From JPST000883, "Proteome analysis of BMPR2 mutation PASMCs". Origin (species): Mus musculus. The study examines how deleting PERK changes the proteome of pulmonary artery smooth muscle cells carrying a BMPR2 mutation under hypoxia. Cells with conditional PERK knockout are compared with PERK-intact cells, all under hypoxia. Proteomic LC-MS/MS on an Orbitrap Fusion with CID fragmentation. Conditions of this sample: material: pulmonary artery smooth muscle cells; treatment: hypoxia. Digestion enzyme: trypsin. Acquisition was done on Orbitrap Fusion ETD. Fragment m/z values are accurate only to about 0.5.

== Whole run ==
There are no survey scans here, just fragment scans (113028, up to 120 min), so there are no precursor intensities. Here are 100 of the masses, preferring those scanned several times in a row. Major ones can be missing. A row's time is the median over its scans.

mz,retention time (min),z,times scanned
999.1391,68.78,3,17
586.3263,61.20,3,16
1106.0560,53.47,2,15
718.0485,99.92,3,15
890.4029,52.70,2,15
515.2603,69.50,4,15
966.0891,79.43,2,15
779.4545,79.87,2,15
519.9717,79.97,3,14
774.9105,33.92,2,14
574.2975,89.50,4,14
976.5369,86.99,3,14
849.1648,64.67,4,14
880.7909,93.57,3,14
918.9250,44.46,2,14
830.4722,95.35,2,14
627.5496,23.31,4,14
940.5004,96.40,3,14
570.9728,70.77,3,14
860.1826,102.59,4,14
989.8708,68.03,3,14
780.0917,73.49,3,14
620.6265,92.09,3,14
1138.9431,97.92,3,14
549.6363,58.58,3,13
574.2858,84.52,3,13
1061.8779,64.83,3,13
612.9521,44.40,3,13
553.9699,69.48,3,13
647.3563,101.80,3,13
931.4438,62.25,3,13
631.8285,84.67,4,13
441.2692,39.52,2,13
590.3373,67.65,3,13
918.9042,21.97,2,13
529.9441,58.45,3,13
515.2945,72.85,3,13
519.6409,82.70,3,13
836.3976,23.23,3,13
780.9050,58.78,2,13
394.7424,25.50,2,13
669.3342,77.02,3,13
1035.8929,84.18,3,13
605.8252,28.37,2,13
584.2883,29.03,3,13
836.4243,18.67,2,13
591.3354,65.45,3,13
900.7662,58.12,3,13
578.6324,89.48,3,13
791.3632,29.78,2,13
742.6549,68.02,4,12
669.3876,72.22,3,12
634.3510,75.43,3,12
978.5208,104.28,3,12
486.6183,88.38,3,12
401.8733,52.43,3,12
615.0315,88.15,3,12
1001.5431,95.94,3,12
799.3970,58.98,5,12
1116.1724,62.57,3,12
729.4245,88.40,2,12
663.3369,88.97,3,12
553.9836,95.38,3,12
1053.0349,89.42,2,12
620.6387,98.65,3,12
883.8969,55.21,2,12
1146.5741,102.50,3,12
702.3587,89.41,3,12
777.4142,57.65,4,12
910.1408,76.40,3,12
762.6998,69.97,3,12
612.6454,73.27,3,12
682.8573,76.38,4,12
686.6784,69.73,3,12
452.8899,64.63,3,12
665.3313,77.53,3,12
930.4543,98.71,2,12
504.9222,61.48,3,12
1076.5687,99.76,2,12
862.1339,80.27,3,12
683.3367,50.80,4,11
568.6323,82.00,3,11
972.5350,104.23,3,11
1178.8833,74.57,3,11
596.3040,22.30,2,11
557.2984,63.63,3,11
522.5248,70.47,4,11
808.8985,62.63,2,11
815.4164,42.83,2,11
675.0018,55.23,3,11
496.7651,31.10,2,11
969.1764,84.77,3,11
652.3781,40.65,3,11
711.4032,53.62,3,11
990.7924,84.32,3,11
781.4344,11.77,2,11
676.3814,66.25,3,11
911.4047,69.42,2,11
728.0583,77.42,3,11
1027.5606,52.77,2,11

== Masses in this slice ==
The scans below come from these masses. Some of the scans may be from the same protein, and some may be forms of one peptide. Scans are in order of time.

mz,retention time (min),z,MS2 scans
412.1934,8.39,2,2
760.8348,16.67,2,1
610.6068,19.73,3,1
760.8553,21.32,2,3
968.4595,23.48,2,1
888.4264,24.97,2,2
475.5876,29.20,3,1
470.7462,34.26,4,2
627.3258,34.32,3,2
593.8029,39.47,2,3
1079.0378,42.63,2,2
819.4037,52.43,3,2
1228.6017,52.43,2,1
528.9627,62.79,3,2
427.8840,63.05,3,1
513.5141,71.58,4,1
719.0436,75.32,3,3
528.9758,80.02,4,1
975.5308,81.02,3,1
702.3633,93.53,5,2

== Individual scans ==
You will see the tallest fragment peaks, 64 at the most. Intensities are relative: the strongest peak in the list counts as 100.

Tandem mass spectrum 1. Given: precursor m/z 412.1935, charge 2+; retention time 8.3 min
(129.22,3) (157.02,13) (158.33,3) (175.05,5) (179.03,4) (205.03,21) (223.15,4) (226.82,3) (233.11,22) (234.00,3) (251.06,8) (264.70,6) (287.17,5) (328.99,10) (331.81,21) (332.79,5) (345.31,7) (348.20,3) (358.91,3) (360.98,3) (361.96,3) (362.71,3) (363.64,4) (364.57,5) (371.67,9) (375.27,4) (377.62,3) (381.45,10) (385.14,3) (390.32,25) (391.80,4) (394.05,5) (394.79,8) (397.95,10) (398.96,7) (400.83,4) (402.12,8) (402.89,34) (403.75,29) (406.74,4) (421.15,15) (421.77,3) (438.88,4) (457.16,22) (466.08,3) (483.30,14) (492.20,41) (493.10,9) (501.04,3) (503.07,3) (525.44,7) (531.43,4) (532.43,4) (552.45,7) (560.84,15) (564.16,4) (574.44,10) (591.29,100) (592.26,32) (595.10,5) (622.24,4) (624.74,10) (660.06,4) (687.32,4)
Proposed peptides:
  TMVAGC(cam)GK 0.80
From: CD151 antigen (Cd151, O35566), if the peptide is right
Ions assigned: 205.03 [a2], 233.11 [b2], 385.14 [b4-H2O], 402.89 [precursor-H2O²⁺], 421.15 [y4], 492.20 [y5], 493.10 [y5 iso1], 591.29 [y6], 592.26 [y6 iso1]

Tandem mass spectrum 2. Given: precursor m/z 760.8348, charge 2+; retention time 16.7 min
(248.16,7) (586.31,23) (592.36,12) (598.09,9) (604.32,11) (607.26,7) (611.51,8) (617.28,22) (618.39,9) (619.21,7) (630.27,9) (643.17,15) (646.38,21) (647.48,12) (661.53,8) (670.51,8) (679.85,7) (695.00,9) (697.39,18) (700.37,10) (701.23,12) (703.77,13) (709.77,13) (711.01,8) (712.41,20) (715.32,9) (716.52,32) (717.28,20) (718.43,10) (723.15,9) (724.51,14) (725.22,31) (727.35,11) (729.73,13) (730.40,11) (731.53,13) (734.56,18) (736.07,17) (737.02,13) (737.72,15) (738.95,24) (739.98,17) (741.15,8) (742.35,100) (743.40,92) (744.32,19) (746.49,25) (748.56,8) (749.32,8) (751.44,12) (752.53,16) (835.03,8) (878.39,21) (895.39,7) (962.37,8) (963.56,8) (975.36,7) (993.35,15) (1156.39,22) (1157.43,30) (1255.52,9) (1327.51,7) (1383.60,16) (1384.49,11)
Proposed peptides:
  HGAVYDTC(cam)GPGC(cam)VK 0.90
From: BMP-binding endothelial regulator protein (Bmper, Q8CJ69)
Ions assigned: 248.16 [b3-H2O], 617.28 [y6], 618.39 [y6 iso1], 643.17 [b6], 878.39 [y8], 975.36 [y9-H2O], 993.35 [y9], 1156.39 [y10], 1255.52 [y11], 1383.60 [y13], 1384.49 [y13 iso1]

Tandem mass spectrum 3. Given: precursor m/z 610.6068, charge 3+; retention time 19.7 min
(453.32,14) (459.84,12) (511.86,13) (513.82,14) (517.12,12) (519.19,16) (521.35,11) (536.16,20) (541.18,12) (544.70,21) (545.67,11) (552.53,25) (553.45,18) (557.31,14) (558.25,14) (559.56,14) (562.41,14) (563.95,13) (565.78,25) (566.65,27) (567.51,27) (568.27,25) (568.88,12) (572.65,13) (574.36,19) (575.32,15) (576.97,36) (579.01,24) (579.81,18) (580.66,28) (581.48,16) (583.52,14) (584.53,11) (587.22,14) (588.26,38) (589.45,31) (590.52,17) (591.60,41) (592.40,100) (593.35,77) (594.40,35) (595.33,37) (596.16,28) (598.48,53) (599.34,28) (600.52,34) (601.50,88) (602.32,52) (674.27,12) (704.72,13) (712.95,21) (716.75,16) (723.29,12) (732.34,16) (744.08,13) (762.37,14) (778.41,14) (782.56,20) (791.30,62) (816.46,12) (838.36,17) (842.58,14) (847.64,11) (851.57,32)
Proposed peptides:
  VHWEPQQSC(cam)AATQC(cam)K 0.95
From: BMP-binding endothelial regulator protein (Bmper, Q8CJ69)
Ions assigned: 453.32 [b7²⁺], 536.16 [y4], 576.97 [b9²⁺], 591.60 [y10²⁺], 762.37 [b13²⁺], 838.36 [y7], 842.58 [b14²⁺]

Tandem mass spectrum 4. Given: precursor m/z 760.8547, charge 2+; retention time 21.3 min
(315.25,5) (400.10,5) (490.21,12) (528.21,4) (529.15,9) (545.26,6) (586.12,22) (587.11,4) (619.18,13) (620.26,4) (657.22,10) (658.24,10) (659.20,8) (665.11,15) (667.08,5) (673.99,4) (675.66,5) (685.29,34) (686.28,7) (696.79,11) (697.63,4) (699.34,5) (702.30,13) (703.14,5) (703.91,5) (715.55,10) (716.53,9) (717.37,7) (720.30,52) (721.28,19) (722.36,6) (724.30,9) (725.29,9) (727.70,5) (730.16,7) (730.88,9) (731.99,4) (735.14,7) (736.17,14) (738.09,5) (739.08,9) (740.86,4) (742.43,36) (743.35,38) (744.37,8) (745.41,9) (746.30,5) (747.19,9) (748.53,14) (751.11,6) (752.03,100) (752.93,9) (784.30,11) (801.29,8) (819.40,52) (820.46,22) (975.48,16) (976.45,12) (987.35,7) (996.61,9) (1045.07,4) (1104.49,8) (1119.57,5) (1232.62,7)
Proposed peptides:
  QC(cam)QEGVVTESEVR 0.99
From: BMP-binding endothelial regulator protein (Bmper, Q8CJ69)
Ions assigned: 400.10 [b3-NH3], 490.21 [y4], 528.21 [b4-H2O], 529.15 [b4-NH3], 586.12 [b5-NH3], 587.11 [b5-NH3 iso1], 619.18 [y5], 620.26 [y5 iso1], 685.29 [b6-NH3], 686.28 [b6-NH3 iso1], 696.79 [y12²⁺], 702.30 [b6], 703.14 [b6 iso1], 720.30 [y6], 721.28 [y6 iso1], 752.03 [precursor-H2O²⁺], 784.30 [b7-NH3], 801.29 [b7], 819.40 [y7], 820.46 [y7 iso1], 975.48 [y9], 976.45 [y9 iso1], 1104.49 [y10], 1232.62 [y11]

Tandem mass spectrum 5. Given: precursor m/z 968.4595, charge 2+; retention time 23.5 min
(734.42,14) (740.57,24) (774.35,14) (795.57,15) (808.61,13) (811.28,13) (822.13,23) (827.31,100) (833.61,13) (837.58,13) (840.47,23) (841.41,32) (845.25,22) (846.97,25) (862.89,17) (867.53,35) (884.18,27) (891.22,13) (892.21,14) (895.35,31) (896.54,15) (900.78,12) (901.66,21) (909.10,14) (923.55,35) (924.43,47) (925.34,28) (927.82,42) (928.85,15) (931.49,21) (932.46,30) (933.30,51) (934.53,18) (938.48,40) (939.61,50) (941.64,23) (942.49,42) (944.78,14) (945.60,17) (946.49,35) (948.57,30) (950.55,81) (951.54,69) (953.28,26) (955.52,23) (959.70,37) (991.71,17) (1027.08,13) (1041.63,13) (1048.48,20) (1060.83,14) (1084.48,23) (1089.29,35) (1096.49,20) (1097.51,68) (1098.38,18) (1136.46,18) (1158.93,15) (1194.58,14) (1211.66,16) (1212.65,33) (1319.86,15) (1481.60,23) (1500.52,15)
Proposed peptides:
  AMADEVTEKQVYDAHTK 0.99
From: Caveolin-1 (Cav1, P49817)
Ions assigned: 734.42 [y6], 774.35 [y13²⁺], 833.61 [y7], 867.53 [y15²⁺], 933.30 [y16²⁺], 959.70 [precursor-H2O²⁺], 1089.29 [y9]

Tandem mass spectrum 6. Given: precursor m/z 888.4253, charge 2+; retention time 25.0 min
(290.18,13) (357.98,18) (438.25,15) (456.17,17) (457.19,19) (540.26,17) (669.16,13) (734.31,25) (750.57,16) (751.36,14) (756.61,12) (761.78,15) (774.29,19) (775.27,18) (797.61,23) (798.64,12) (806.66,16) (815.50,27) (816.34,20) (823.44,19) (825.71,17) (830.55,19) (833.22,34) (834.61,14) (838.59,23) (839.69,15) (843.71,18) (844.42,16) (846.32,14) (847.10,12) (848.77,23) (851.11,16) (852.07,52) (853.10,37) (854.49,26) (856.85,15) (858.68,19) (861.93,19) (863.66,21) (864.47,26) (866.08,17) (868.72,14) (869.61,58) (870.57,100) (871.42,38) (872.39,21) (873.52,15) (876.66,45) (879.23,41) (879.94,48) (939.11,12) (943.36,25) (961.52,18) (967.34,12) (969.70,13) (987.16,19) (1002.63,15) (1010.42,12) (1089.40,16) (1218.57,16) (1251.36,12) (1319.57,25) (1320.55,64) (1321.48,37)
Relative to scan 5, this peptide measures about 160.07 Da lighter. The peaks in common include that scan's y6, y7 and y9.
Proposed peptides:
  (ac)-ADEVTEKQVYDAHTK 0.99
From: Caveolin-1 (Cav1, P49817)
Ions assigned: 357.98 [b3], 438.25 [y4-H2O], 456.17 [y4], 457.19 [b4], 540.26 [b5-H2O], 669.16 [b6-H2O], 734.31 [y6], 833.22 [y7], 879.23 [precursor-H2O²⁺], 943.36 [b8], 961.52 [y8], 1089.40 [y9], 1218.57 [y10], 1319.57 [y11], 1320.55 [b11], 1321.48 [b11 iso1]

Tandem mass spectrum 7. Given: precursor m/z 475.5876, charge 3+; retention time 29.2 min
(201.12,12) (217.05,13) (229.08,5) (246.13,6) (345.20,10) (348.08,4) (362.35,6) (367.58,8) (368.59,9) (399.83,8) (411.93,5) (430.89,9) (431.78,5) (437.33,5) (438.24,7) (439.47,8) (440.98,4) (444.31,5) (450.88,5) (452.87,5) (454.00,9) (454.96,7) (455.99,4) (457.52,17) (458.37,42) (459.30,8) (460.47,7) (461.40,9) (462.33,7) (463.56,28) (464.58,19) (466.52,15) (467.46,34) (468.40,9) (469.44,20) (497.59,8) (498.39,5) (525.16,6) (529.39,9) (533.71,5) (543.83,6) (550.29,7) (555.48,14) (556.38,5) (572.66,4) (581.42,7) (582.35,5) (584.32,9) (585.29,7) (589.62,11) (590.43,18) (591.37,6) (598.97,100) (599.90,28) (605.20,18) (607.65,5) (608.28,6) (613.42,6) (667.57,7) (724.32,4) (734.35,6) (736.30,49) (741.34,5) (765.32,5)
Proposed peptides:
  VESAPSLGATLSHR 0.55
From: Zinc finger protein 831 (Zfp831, A2ADM8), if the peptide is right
Ions assigned: 201.12 [a2], 229.08 [b2], 457.52 [b10²⁺], 555.48 [y11²⁺], 598.97 [y12²⁺], 613.42 [y5]

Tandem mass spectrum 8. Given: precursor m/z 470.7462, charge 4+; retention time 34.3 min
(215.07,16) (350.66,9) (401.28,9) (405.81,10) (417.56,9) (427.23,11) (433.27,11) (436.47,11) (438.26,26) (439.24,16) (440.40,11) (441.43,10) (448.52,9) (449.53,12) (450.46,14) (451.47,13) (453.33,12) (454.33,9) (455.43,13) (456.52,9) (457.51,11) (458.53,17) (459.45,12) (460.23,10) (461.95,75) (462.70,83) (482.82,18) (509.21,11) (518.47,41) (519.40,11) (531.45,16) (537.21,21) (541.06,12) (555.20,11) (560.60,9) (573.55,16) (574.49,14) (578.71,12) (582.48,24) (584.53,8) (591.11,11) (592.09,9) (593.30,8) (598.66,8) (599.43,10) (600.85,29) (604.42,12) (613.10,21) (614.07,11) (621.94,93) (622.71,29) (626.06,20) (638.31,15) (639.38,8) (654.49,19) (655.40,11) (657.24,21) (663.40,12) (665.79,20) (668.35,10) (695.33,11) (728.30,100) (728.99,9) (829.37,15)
Proposed peptides:
  QMKEISQAYYTVYKK 0.99
From: Annexin A3 (Anxa3, O35639)
Ions assigned: 438.26 [y3], 482.82 [y7²⁺], 518.47 [y8²⁺], 537.21 [y4], 582.48 [y9²⁺], 621.94 [b10²⁺], 626.06 [y10²⁺], 638.31 [y5], 639.38 [y5 iso1]

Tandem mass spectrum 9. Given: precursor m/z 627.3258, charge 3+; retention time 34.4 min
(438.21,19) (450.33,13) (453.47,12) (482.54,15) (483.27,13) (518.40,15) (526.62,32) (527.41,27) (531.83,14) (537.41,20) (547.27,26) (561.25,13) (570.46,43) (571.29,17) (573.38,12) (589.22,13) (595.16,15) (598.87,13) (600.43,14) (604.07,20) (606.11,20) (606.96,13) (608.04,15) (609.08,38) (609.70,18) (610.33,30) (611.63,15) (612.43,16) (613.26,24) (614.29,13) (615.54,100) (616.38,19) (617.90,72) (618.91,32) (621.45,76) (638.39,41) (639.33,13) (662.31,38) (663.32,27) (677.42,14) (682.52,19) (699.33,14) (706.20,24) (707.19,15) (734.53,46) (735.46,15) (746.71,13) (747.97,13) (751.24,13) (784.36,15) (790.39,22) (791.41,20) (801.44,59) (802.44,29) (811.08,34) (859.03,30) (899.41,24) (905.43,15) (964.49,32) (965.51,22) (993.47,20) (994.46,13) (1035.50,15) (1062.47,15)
Same neutral mass as scan 8, at another charge and at about the same time. Recurring here: scan 8's y3, y4, y5 and y8²⁺.
Proposed peptides:
  QMKEISQAYYTVYKK 0.99
From: Annexin A3 (Anxa3, O35639)
Ions assigned: 438.21 [y3], 518.40 [y8²⁺], 537.41 [y4], 621.45 [precursor-H2O³⁺], 638.39 [y5], 639.33 [y5 iso1], 682.52 [y11²⁺], 699.33 [b6-H2O], 801.44 [y6], 802.44 [y6 iso1], 811.08 [y13²⁺], 964.49 [y7], 965.51 [y7 iso1], 1035.50 [y8]

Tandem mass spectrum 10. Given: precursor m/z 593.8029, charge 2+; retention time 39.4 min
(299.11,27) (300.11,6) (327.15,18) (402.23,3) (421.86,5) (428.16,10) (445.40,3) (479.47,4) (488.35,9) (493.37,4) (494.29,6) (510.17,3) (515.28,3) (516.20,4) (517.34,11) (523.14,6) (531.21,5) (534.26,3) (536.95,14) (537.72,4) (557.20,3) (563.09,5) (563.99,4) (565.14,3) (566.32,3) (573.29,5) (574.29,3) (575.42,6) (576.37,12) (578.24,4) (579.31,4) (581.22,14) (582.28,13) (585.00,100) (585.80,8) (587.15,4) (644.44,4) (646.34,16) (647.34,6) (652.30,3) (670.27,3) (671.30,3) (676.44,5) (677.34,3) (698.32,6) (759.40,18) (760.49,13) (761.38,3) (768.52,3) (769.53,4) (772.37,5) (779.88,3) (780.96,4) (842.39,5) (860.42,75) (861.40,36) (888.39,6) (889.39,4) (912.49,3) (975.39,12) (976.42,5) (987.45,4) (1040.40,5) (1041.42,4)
Proposed peptides:
  YYTLEEIQK 0.99
From: Cytochrome b5 (Cyb5a, P56395)
Ions assigned: 299.11 [a2], 327.15 [b2], 428.16 [b3], 517.34 [y4], 585.00 [precursor-H2O²⁺], 646.34 [y5], 647.34 [y5 iso1], 652.30 [b5-H2O], 670.27 [b5], 759.40 [y6], 842.39 [y7-H2O], 860.42 [y7], 861.40 [y7 iso1], 912.49 [b7], 1040.40 [b8]

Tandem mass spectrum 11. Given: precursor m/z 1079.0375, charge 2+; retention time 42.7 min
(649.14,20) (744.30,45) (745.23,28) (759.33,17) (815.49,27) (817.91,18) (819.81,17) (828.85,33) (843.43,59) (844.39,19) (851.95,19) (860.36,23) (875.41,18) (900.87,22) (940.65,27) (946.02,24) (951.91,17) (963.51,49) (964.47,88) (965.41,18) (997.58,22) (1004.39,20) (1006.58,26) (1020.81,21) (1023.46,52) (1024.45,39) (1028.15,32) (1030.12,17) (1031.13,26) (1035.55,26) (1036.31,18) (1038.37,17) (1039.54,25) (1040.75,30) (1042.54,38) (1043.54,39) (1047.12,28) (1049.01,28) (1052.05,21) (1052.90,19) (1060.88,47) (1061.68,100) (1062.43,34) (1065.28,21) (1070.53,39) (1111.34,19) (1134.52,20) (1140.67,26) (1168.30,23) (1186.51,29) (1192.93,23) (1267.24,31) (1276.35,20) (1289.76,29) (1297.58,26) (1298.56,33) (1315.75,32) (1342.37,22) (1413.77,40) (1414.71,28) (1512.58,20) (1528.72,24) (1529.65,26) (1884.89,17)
Against scan 10, this peptide measures about 970.47 Da heavier. The peaks in common include that scan's y6 and y7. Shifted by that mass: that scan's b2 to 1297.58 (b11 here).
Proposed peptides:
  (ac)-AGQSDKDVKYYTLEEIQK 0.90
From: Cytochrome b5 (Cyb5a, P56395)
Ions assigned: 744.30 [b7], 745.23 [b7 iso1], 759.33 [y6], 815.49 [a8], 828.85 [y13²⁺], 843.43 [b8], 844.39 [b8 iso1], 860.36 [y7], 1023.46 [y8], 1024.45 [y8 iso1], 1134.52 [b10], 1186.51 [y9], 1297.58 [b11], 1413.77 [y11], 1414.71 [y11 iso1], 1528.72 [y12], 1529.65 [y12 iso1]

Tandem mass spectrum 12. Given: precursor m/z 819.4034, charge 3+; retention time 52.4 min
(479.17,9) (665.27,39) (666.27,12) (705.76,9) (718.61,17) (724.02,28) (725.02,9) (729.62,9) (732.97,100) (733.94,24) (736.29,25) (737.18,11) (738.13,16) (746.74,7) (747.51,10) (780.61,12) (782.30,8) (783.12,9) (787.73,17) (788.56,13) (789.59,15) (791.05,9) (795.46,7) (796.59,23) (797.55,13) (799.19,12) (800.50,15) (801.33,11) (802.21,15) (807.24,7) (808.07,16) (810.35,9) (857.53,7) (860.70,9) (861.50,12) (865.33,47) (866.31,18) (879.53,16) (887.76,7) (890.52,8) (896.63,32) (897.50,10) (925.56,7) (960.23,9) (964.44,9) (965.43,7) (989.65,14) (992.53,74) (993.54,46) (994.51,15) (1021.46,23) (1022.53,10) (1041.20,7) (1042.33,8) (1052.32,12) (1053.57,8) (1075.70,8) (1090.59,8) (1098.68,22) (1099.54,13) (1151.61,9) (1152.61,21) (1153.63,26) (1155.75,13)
Proposed peptides:
  LFNYNKVLPMNTGVEAGETAC(cam)K 0.99
From: Ornithine aminotransferase, mitochondrial (Oat, P29758)
Ions assigned: 479.17 [y4], 665.27 [y6], 666.27 [y6 iso1], 718.61 [b12²⁺], 732.97 [y14²⁺], 736.29 [y7], 737.18 [y7 iso1], 746.74 [b13²⁺], 789.59 [y15²⁺], 796.59 [b14²⁺], 865.33 [y8], 866.31 [y8 iso1], 879.53 [b7], 896.63 [b16²⁺], 960.23 [y18²⁺], 964.44 [y9], 965.43 [y9 iso1], 989.65 [b18²⁺], 992.53 [b8], 993.54 [b8 iso1], 1021.46 [y10], 1022.53 [y10 iso1], 1075.70 [b20²⁺], 1098.68 [y20²⁺], 1155.75 [b21²⁺]

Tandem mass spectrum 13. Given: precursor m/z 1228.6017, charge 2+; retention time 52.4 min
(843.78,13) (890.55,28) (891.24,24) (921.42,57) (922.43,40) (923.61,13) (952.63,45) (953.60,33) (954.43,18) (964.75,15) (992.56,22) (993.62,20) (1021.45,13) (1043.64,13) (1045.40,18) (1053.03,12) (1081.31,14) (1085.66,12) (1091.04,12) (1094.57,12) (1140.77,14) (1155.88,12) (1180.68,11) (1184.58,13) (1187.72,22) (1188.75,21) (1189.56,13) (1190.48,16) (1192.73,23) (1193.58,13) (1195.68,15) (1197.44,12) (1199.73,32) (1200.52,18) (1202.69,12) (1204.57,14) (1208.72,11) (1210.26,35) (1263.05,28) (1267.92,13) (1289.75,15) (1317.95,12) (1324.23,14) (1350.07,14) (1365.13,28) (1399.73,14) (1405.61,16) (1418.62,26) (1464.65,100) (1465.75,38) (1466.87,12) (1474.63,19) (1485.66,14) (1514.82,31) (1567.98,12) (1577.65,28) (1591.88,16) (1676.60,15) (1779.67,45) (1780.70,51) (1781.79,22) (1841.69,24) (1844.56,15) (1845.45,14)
Proposed peptides:
  LFNYNKVLPMNTGVEAGETAC(cam)K 0.90
From: Ornithine aminotransferase, mitochondrial (Oat, P29758)
Ions assigned: 992.56 [b8], 1021.45 [y10], 1192.73 [a10], 1202.69 [b10-H2O], 1418.62 [b12-NH3], 1464.65 [y14], 1465.75 [y14 iso1], 1577.65 [y15], 1591.88 [b14]

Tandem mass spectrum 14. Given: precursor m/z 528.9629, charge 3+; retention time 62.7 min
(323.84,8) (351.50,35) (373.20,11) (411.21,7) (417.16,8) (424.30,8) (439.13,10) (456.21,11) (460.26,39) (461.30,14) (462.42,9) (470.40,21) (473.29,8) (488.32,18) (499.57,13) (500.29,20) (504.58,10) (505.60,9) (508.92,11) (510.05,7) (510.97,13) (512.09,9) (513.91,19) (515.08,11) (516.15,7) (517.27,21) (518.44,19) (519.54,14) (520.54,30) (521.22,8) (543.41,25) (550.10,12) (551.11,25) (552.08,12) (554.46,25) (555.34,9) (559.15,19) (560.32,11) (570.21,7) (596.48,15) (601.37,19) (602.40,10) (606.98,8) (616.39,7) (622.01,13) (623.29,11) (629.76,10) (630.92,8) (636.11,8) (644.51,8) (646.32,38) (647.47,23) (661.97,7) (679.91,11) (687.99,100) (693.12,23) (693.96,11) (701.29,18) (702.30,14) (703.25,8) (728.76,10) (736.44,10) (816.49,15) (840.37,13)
Proposed peptides:
  TVLWPENVSVSVVR 0.99
From: Interleukin-4 receptor subunit alpha (Il4r, P16382)
Ions assigned: 323.84 [y6²⁺], 373.20 [y3 or y7²⁺], 460.26 [y4], 461.30 [y4 iso1], 470.40 [b8²⁺], 500.29 [b4], 513.91 [b9²⁺], 543.41 [y10²⁺], 559.15 [y5], 606.98 [b11²⁺], 646.32 [y6], 693.12 [y12²⁺], 840.37 [b7]

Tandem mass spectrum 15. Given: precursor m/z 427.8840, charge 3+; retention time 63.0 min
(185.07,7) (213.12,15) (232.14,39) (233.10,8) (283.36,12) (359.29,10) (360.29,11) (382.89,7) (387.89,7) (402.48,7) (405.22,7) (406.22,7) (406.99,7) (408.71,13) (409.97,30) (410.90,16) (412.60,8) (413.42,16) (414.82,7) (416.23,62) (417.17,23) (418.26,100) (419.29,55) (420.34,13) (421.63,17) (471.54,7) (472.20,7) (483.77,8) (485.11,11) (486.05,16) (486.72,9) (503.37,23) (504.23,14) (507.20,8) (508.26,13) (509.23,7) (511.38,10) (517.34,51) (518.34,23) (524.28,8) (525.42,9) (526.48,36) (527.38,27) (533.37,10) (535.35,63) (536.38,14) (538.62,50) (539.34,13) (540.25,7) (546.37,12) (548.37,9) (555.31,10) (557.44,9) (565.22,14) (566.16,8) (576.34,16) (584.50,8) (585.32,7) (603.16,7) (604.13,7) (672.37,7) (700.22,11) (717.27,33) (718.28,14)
Proposed peptides:
  IVFADGNFWGR 0.99
From: Ornithine aminotransferase, mitochondrial (Oat, P29758)
Ions assigned: 185.07 [a2], 213.12 [b2], 232.14 [y2], 359.29 [b7²⁺], 360.29 [b3], 418.26 [y3], 535.35 [y9²⁺], 565.22 [y4], 603.16 [b6], 717.27 [b7], 718.28 [b7 iso1]

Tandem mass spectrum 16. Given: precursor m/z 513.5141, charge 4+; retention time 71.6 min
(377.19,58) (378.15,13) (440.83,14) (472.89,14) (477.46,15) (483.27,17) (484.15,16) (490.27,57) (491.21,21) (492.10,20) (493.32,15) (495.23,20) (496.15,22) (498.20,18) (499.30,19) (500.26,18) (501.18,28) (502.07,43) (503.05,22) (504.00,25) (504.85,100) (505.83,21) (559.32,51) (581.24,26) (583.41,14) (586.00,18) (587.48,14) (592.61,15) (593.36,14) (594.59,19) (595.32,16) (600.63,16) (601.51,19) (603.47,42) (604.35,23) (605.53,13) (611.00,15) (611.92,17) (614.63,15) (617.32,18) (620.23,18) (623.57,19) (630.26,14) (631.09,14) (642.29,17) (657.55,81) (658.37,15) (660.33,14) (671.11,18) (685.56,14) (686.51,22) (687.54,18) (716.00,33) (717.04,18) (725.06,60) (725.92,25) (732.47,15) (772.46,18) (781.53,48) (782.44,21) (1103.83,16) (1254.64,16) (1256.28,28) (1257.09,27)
Proposed peptides:
  SMKGTGTDEDALIEILTTR 0.90
From: Annexin A3 (Anxa3, O35639)
Ions assigned: 377.19 [y3], 378.15 [y3 iso1], 490.27 [y4], 491.21 [y4 iso1], 603.47 [y5], 611.92 [y17³⁺], 660.33 [b13²⁺], 716.00 [b14-H2O²⁺], 725.06 [b14²⁺], 732.47 [y6], 781.53 [b15²⁺]

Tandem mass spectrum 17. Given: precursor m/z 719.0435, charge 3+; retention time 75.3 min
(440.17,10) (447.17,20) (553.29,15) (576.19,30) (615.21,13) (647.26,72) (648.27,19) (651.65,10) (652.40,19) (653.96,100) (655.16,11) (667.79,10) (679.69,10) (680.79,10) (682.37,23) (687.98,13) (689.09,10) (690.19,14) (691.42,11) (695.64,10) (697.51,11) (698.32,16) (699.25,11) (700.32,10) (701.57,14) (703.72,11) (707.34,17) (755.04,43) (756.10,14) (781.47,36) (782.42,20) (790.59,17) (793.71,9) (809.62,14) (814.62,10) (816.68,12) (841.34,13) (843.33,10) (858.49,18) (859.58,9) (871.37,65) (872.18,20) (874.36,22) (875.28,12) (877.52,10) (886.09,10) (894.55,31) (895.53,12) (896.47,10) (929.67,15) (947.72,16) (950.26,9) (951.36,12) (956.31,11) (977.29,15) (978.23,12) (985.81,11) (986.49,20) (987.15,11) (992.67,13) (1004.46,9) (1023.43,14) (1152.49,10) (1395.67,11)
Proposed peptides:
  IAIAALEVLEEENLAENADK 0.99
From: Ornithine aminotransferase, mitochondrial (Oat, P29758)
Ions assigned: 440.17 [b5], 447.17 [y4], 553.29 [b6], 576.19 [y5], 647.26 [y6], 648.27 [y6 iso1], 682.37 [b7], 687.98 [y12²⁺], 698.32 [b13²⁺], 755.04 [b14²⁺], 781.47 [b8], 782.42 [b8 iso1], 790.59 [b15²⁺], 858.49 [y15²⁺], 874.36 [y8], 875.28 [y8 iso1], 894.55 [b9], 895.53 [b9 iso1], 929.67 [y17²⁺], 947.72 [b18²⁺], 986.49 [y18²⁺ or y9-NH3], 1395.67 [b13]

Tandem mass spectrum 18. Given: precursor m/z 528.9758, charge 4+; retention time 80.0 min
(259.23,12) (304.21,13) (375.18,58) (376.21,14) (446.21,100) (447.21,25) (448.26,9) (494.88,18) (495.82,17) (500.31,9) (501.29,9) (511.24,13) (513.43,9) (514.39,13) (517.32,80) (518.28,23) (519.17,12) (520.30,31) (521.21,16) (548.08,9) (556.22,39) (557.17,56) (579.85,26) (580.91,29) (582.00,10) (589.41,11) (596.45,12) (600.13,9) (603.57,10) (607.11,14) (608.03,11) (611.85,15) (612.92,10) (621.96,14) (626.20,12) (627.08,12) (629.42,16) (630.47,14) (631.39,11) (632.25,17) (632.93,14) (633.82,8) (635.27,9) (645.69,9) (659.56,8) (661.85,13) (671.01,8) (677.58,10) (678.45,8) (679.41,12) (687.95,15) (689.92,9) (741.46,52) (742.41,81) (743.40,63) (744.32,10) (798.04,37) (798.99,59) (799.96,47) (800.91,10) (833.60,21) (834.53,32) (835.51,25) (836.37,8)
Proposed peptides:
  EMGQC(cam)C(cam)HPAHSVSDGWVR 0.85
From: Uncharacterized protein (Mrtfb, Q3UJD1)
Ions assigned: 446.21 [b4], 447.21 [b4 iso1], 517.32 [y4], 518.28 [y4 iso1], 557.17 [y10²⁺], 632.25 [y5], 741.46 [b13²⁺], 798.99 [b14²⁺], 834.53 [y14²⁺]

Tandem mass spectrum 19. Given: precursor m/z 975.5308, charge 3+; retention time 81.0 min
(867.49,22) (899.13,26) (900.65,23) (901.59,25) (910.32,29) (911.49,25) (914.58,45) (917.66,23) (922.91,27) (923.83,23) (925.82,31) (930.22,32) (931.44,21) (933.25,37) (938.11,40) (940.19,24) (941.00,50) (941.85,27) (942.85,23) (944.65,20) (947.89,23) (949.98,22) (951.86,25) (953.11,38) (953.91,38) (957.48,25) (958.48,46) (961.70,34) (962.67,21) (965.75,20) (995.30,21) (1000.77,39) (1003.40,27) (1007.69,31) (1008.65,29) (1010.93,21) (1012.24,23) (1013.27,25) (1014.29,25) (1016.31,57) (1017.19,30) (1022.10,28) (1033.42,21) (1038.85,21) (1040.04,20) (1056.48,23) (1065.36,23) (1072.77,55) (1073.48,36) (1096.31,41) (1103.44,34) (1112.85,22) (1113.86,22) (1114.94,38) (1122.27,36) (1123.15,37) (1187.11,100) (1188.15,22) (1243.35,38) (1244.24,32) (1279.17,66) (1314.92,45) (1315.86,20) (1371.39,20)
Proposed peptides:
  IAIAALEVLEEENLAENADKMGAILRK 0.90
From: Ornithine aminotransferase, mitochondrial (Oat, P29758)
Ions assigned: 938.11 [y26³⁺], 1016.31 [y18²⁺], 1072.77 [y19²⁺], 1122.27 [y20²⁺], 1187.11 [y21²⁺], 1243.35 [y22²⁺], 1279.17 [y23²⁺]

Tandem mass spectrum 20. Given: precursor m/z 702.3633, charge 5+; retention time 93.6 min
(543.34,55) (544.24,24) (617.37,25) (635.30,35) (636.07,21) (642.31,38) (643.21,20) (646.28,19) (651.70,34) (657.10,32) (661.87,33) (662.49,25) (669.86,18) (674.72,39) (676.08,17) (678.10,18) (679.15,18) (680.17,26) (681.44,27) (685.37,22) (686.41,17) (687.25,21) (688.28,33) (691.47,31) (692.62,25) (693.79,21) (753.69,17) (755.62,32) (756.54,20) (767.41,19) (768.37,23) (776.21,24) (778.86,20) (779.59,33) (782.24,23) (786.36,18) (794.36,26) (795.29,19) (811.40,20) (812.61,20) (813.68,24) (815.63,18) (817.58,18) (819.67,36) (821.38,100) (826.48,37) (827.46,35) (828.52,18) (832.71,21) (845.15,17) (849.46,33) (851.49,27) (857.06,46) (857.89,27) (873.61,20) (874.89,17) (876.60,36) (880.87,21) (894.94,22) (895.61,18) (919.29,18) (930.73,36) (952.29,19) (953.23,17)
Proposed peptides:
  NISQKDIEDSIKGELSGHFEDLLLAIVHC(cam)AR 0.90
From: Annexin A3 (Anxa3, O35639)
Ions assigned: 543.34 [y4], 544.24 [y4 iso1], 642.31 [y5], 643.21 [y5 iso1], 755.62 [y6], 756.54 [y6 iso1], 819.67 [b22³⁺], 826.48 [y7]

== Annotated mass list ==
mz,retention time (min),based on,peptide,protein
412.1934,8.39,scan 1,TMVAGC(cam)GK (uncertain),"Cd151, if the peptide is right"
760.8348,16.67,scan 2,HGAVYDTC(cam)GPGC(cam)VK,Bmper
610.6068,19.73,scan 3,VHWEPQQSC(cam)AATQC(cam)K,Bmper
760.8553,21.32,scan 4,QC(cam)QEGVVTESEVR,Bmper
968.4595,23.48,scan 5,AMADEVTEKQVYDAHTK,Cav1
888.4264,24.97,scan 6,(ac)-ADEVTEKQVYDAHTK,Cav1
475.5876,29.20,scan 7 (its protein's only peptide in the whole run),VESAPSLGATLSHR (uncertain),"Zfp831, if the peptide is right (rests on one peptide)"
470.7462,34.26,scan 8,QMKEISQAYYTVYKK,Anxa3
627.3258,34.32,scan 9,QMKEISQAYYTVYKK,Anxa3
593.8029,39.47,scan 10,YYTLEEIQK,Cyb5a
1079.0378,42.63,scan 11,(ac)-AGQSDKDVKYYTLEEIQK,Cyb5a
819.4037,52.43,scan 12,LFNYNKVLPMNTGVEAGETAC(cam)K,Oat
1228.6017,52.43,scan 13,LFNYNKVLPMNTGVEAGETAC(cam)K,Oat
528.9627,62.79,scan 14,TVLWPENVSVSVVR,Il4r
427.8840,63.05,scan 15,IVFADGNFWGR,Oat
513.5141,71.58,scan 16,SMKGTGTDEDALIEILTTR,Anxa3
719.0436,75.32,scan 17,IAIAALEVLEEENLAENADK,Oat
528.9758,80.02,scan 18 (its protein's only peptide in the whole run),EMGQC(cam)C(cam)HPAHSVSDGWVR,Mrtfb (rests on one peptide)
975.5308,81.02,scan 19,IAIAALEVLEEENLAENADKMGAILRK,Oat
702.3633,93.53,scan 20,NISQKDIEDSIKGELSGHFEDLLLAIVHC(cam)AR,Anxa3

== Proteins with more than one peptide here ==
- Scans 2, 3 and 4: 3 peptides of BMP-binding endothelial regulator protein (Bmper, Q8CJ69). These scans cover residues 132-144 and 616-644 of its 685 residues.
- Scans 5 and 6: 2 peptides of Caveolin-1 (Cav1, P49817). These scans cover residues 31-47 of its 178 residues.
- Scans 8, 9, 16 and 20: 3 peptides of Annexin A3 (Anxa3, O35639). These scans cover residues 102-120, 124-138 and 218-248 of its 323 residues.
- Scans 10 and 11: 2 peptides of Cytochrome b5 (Cyb5a, P56395). These scans cover residues 2-19 of its 134 residues.
- Scans 12, 13, 15, 17 and 19: 4 peptides of Ornithine aminotransferase, mitochondrial (Oat, P29758). These scans cover residues 130-151, 170-180 and 332-358 of its 439 residues.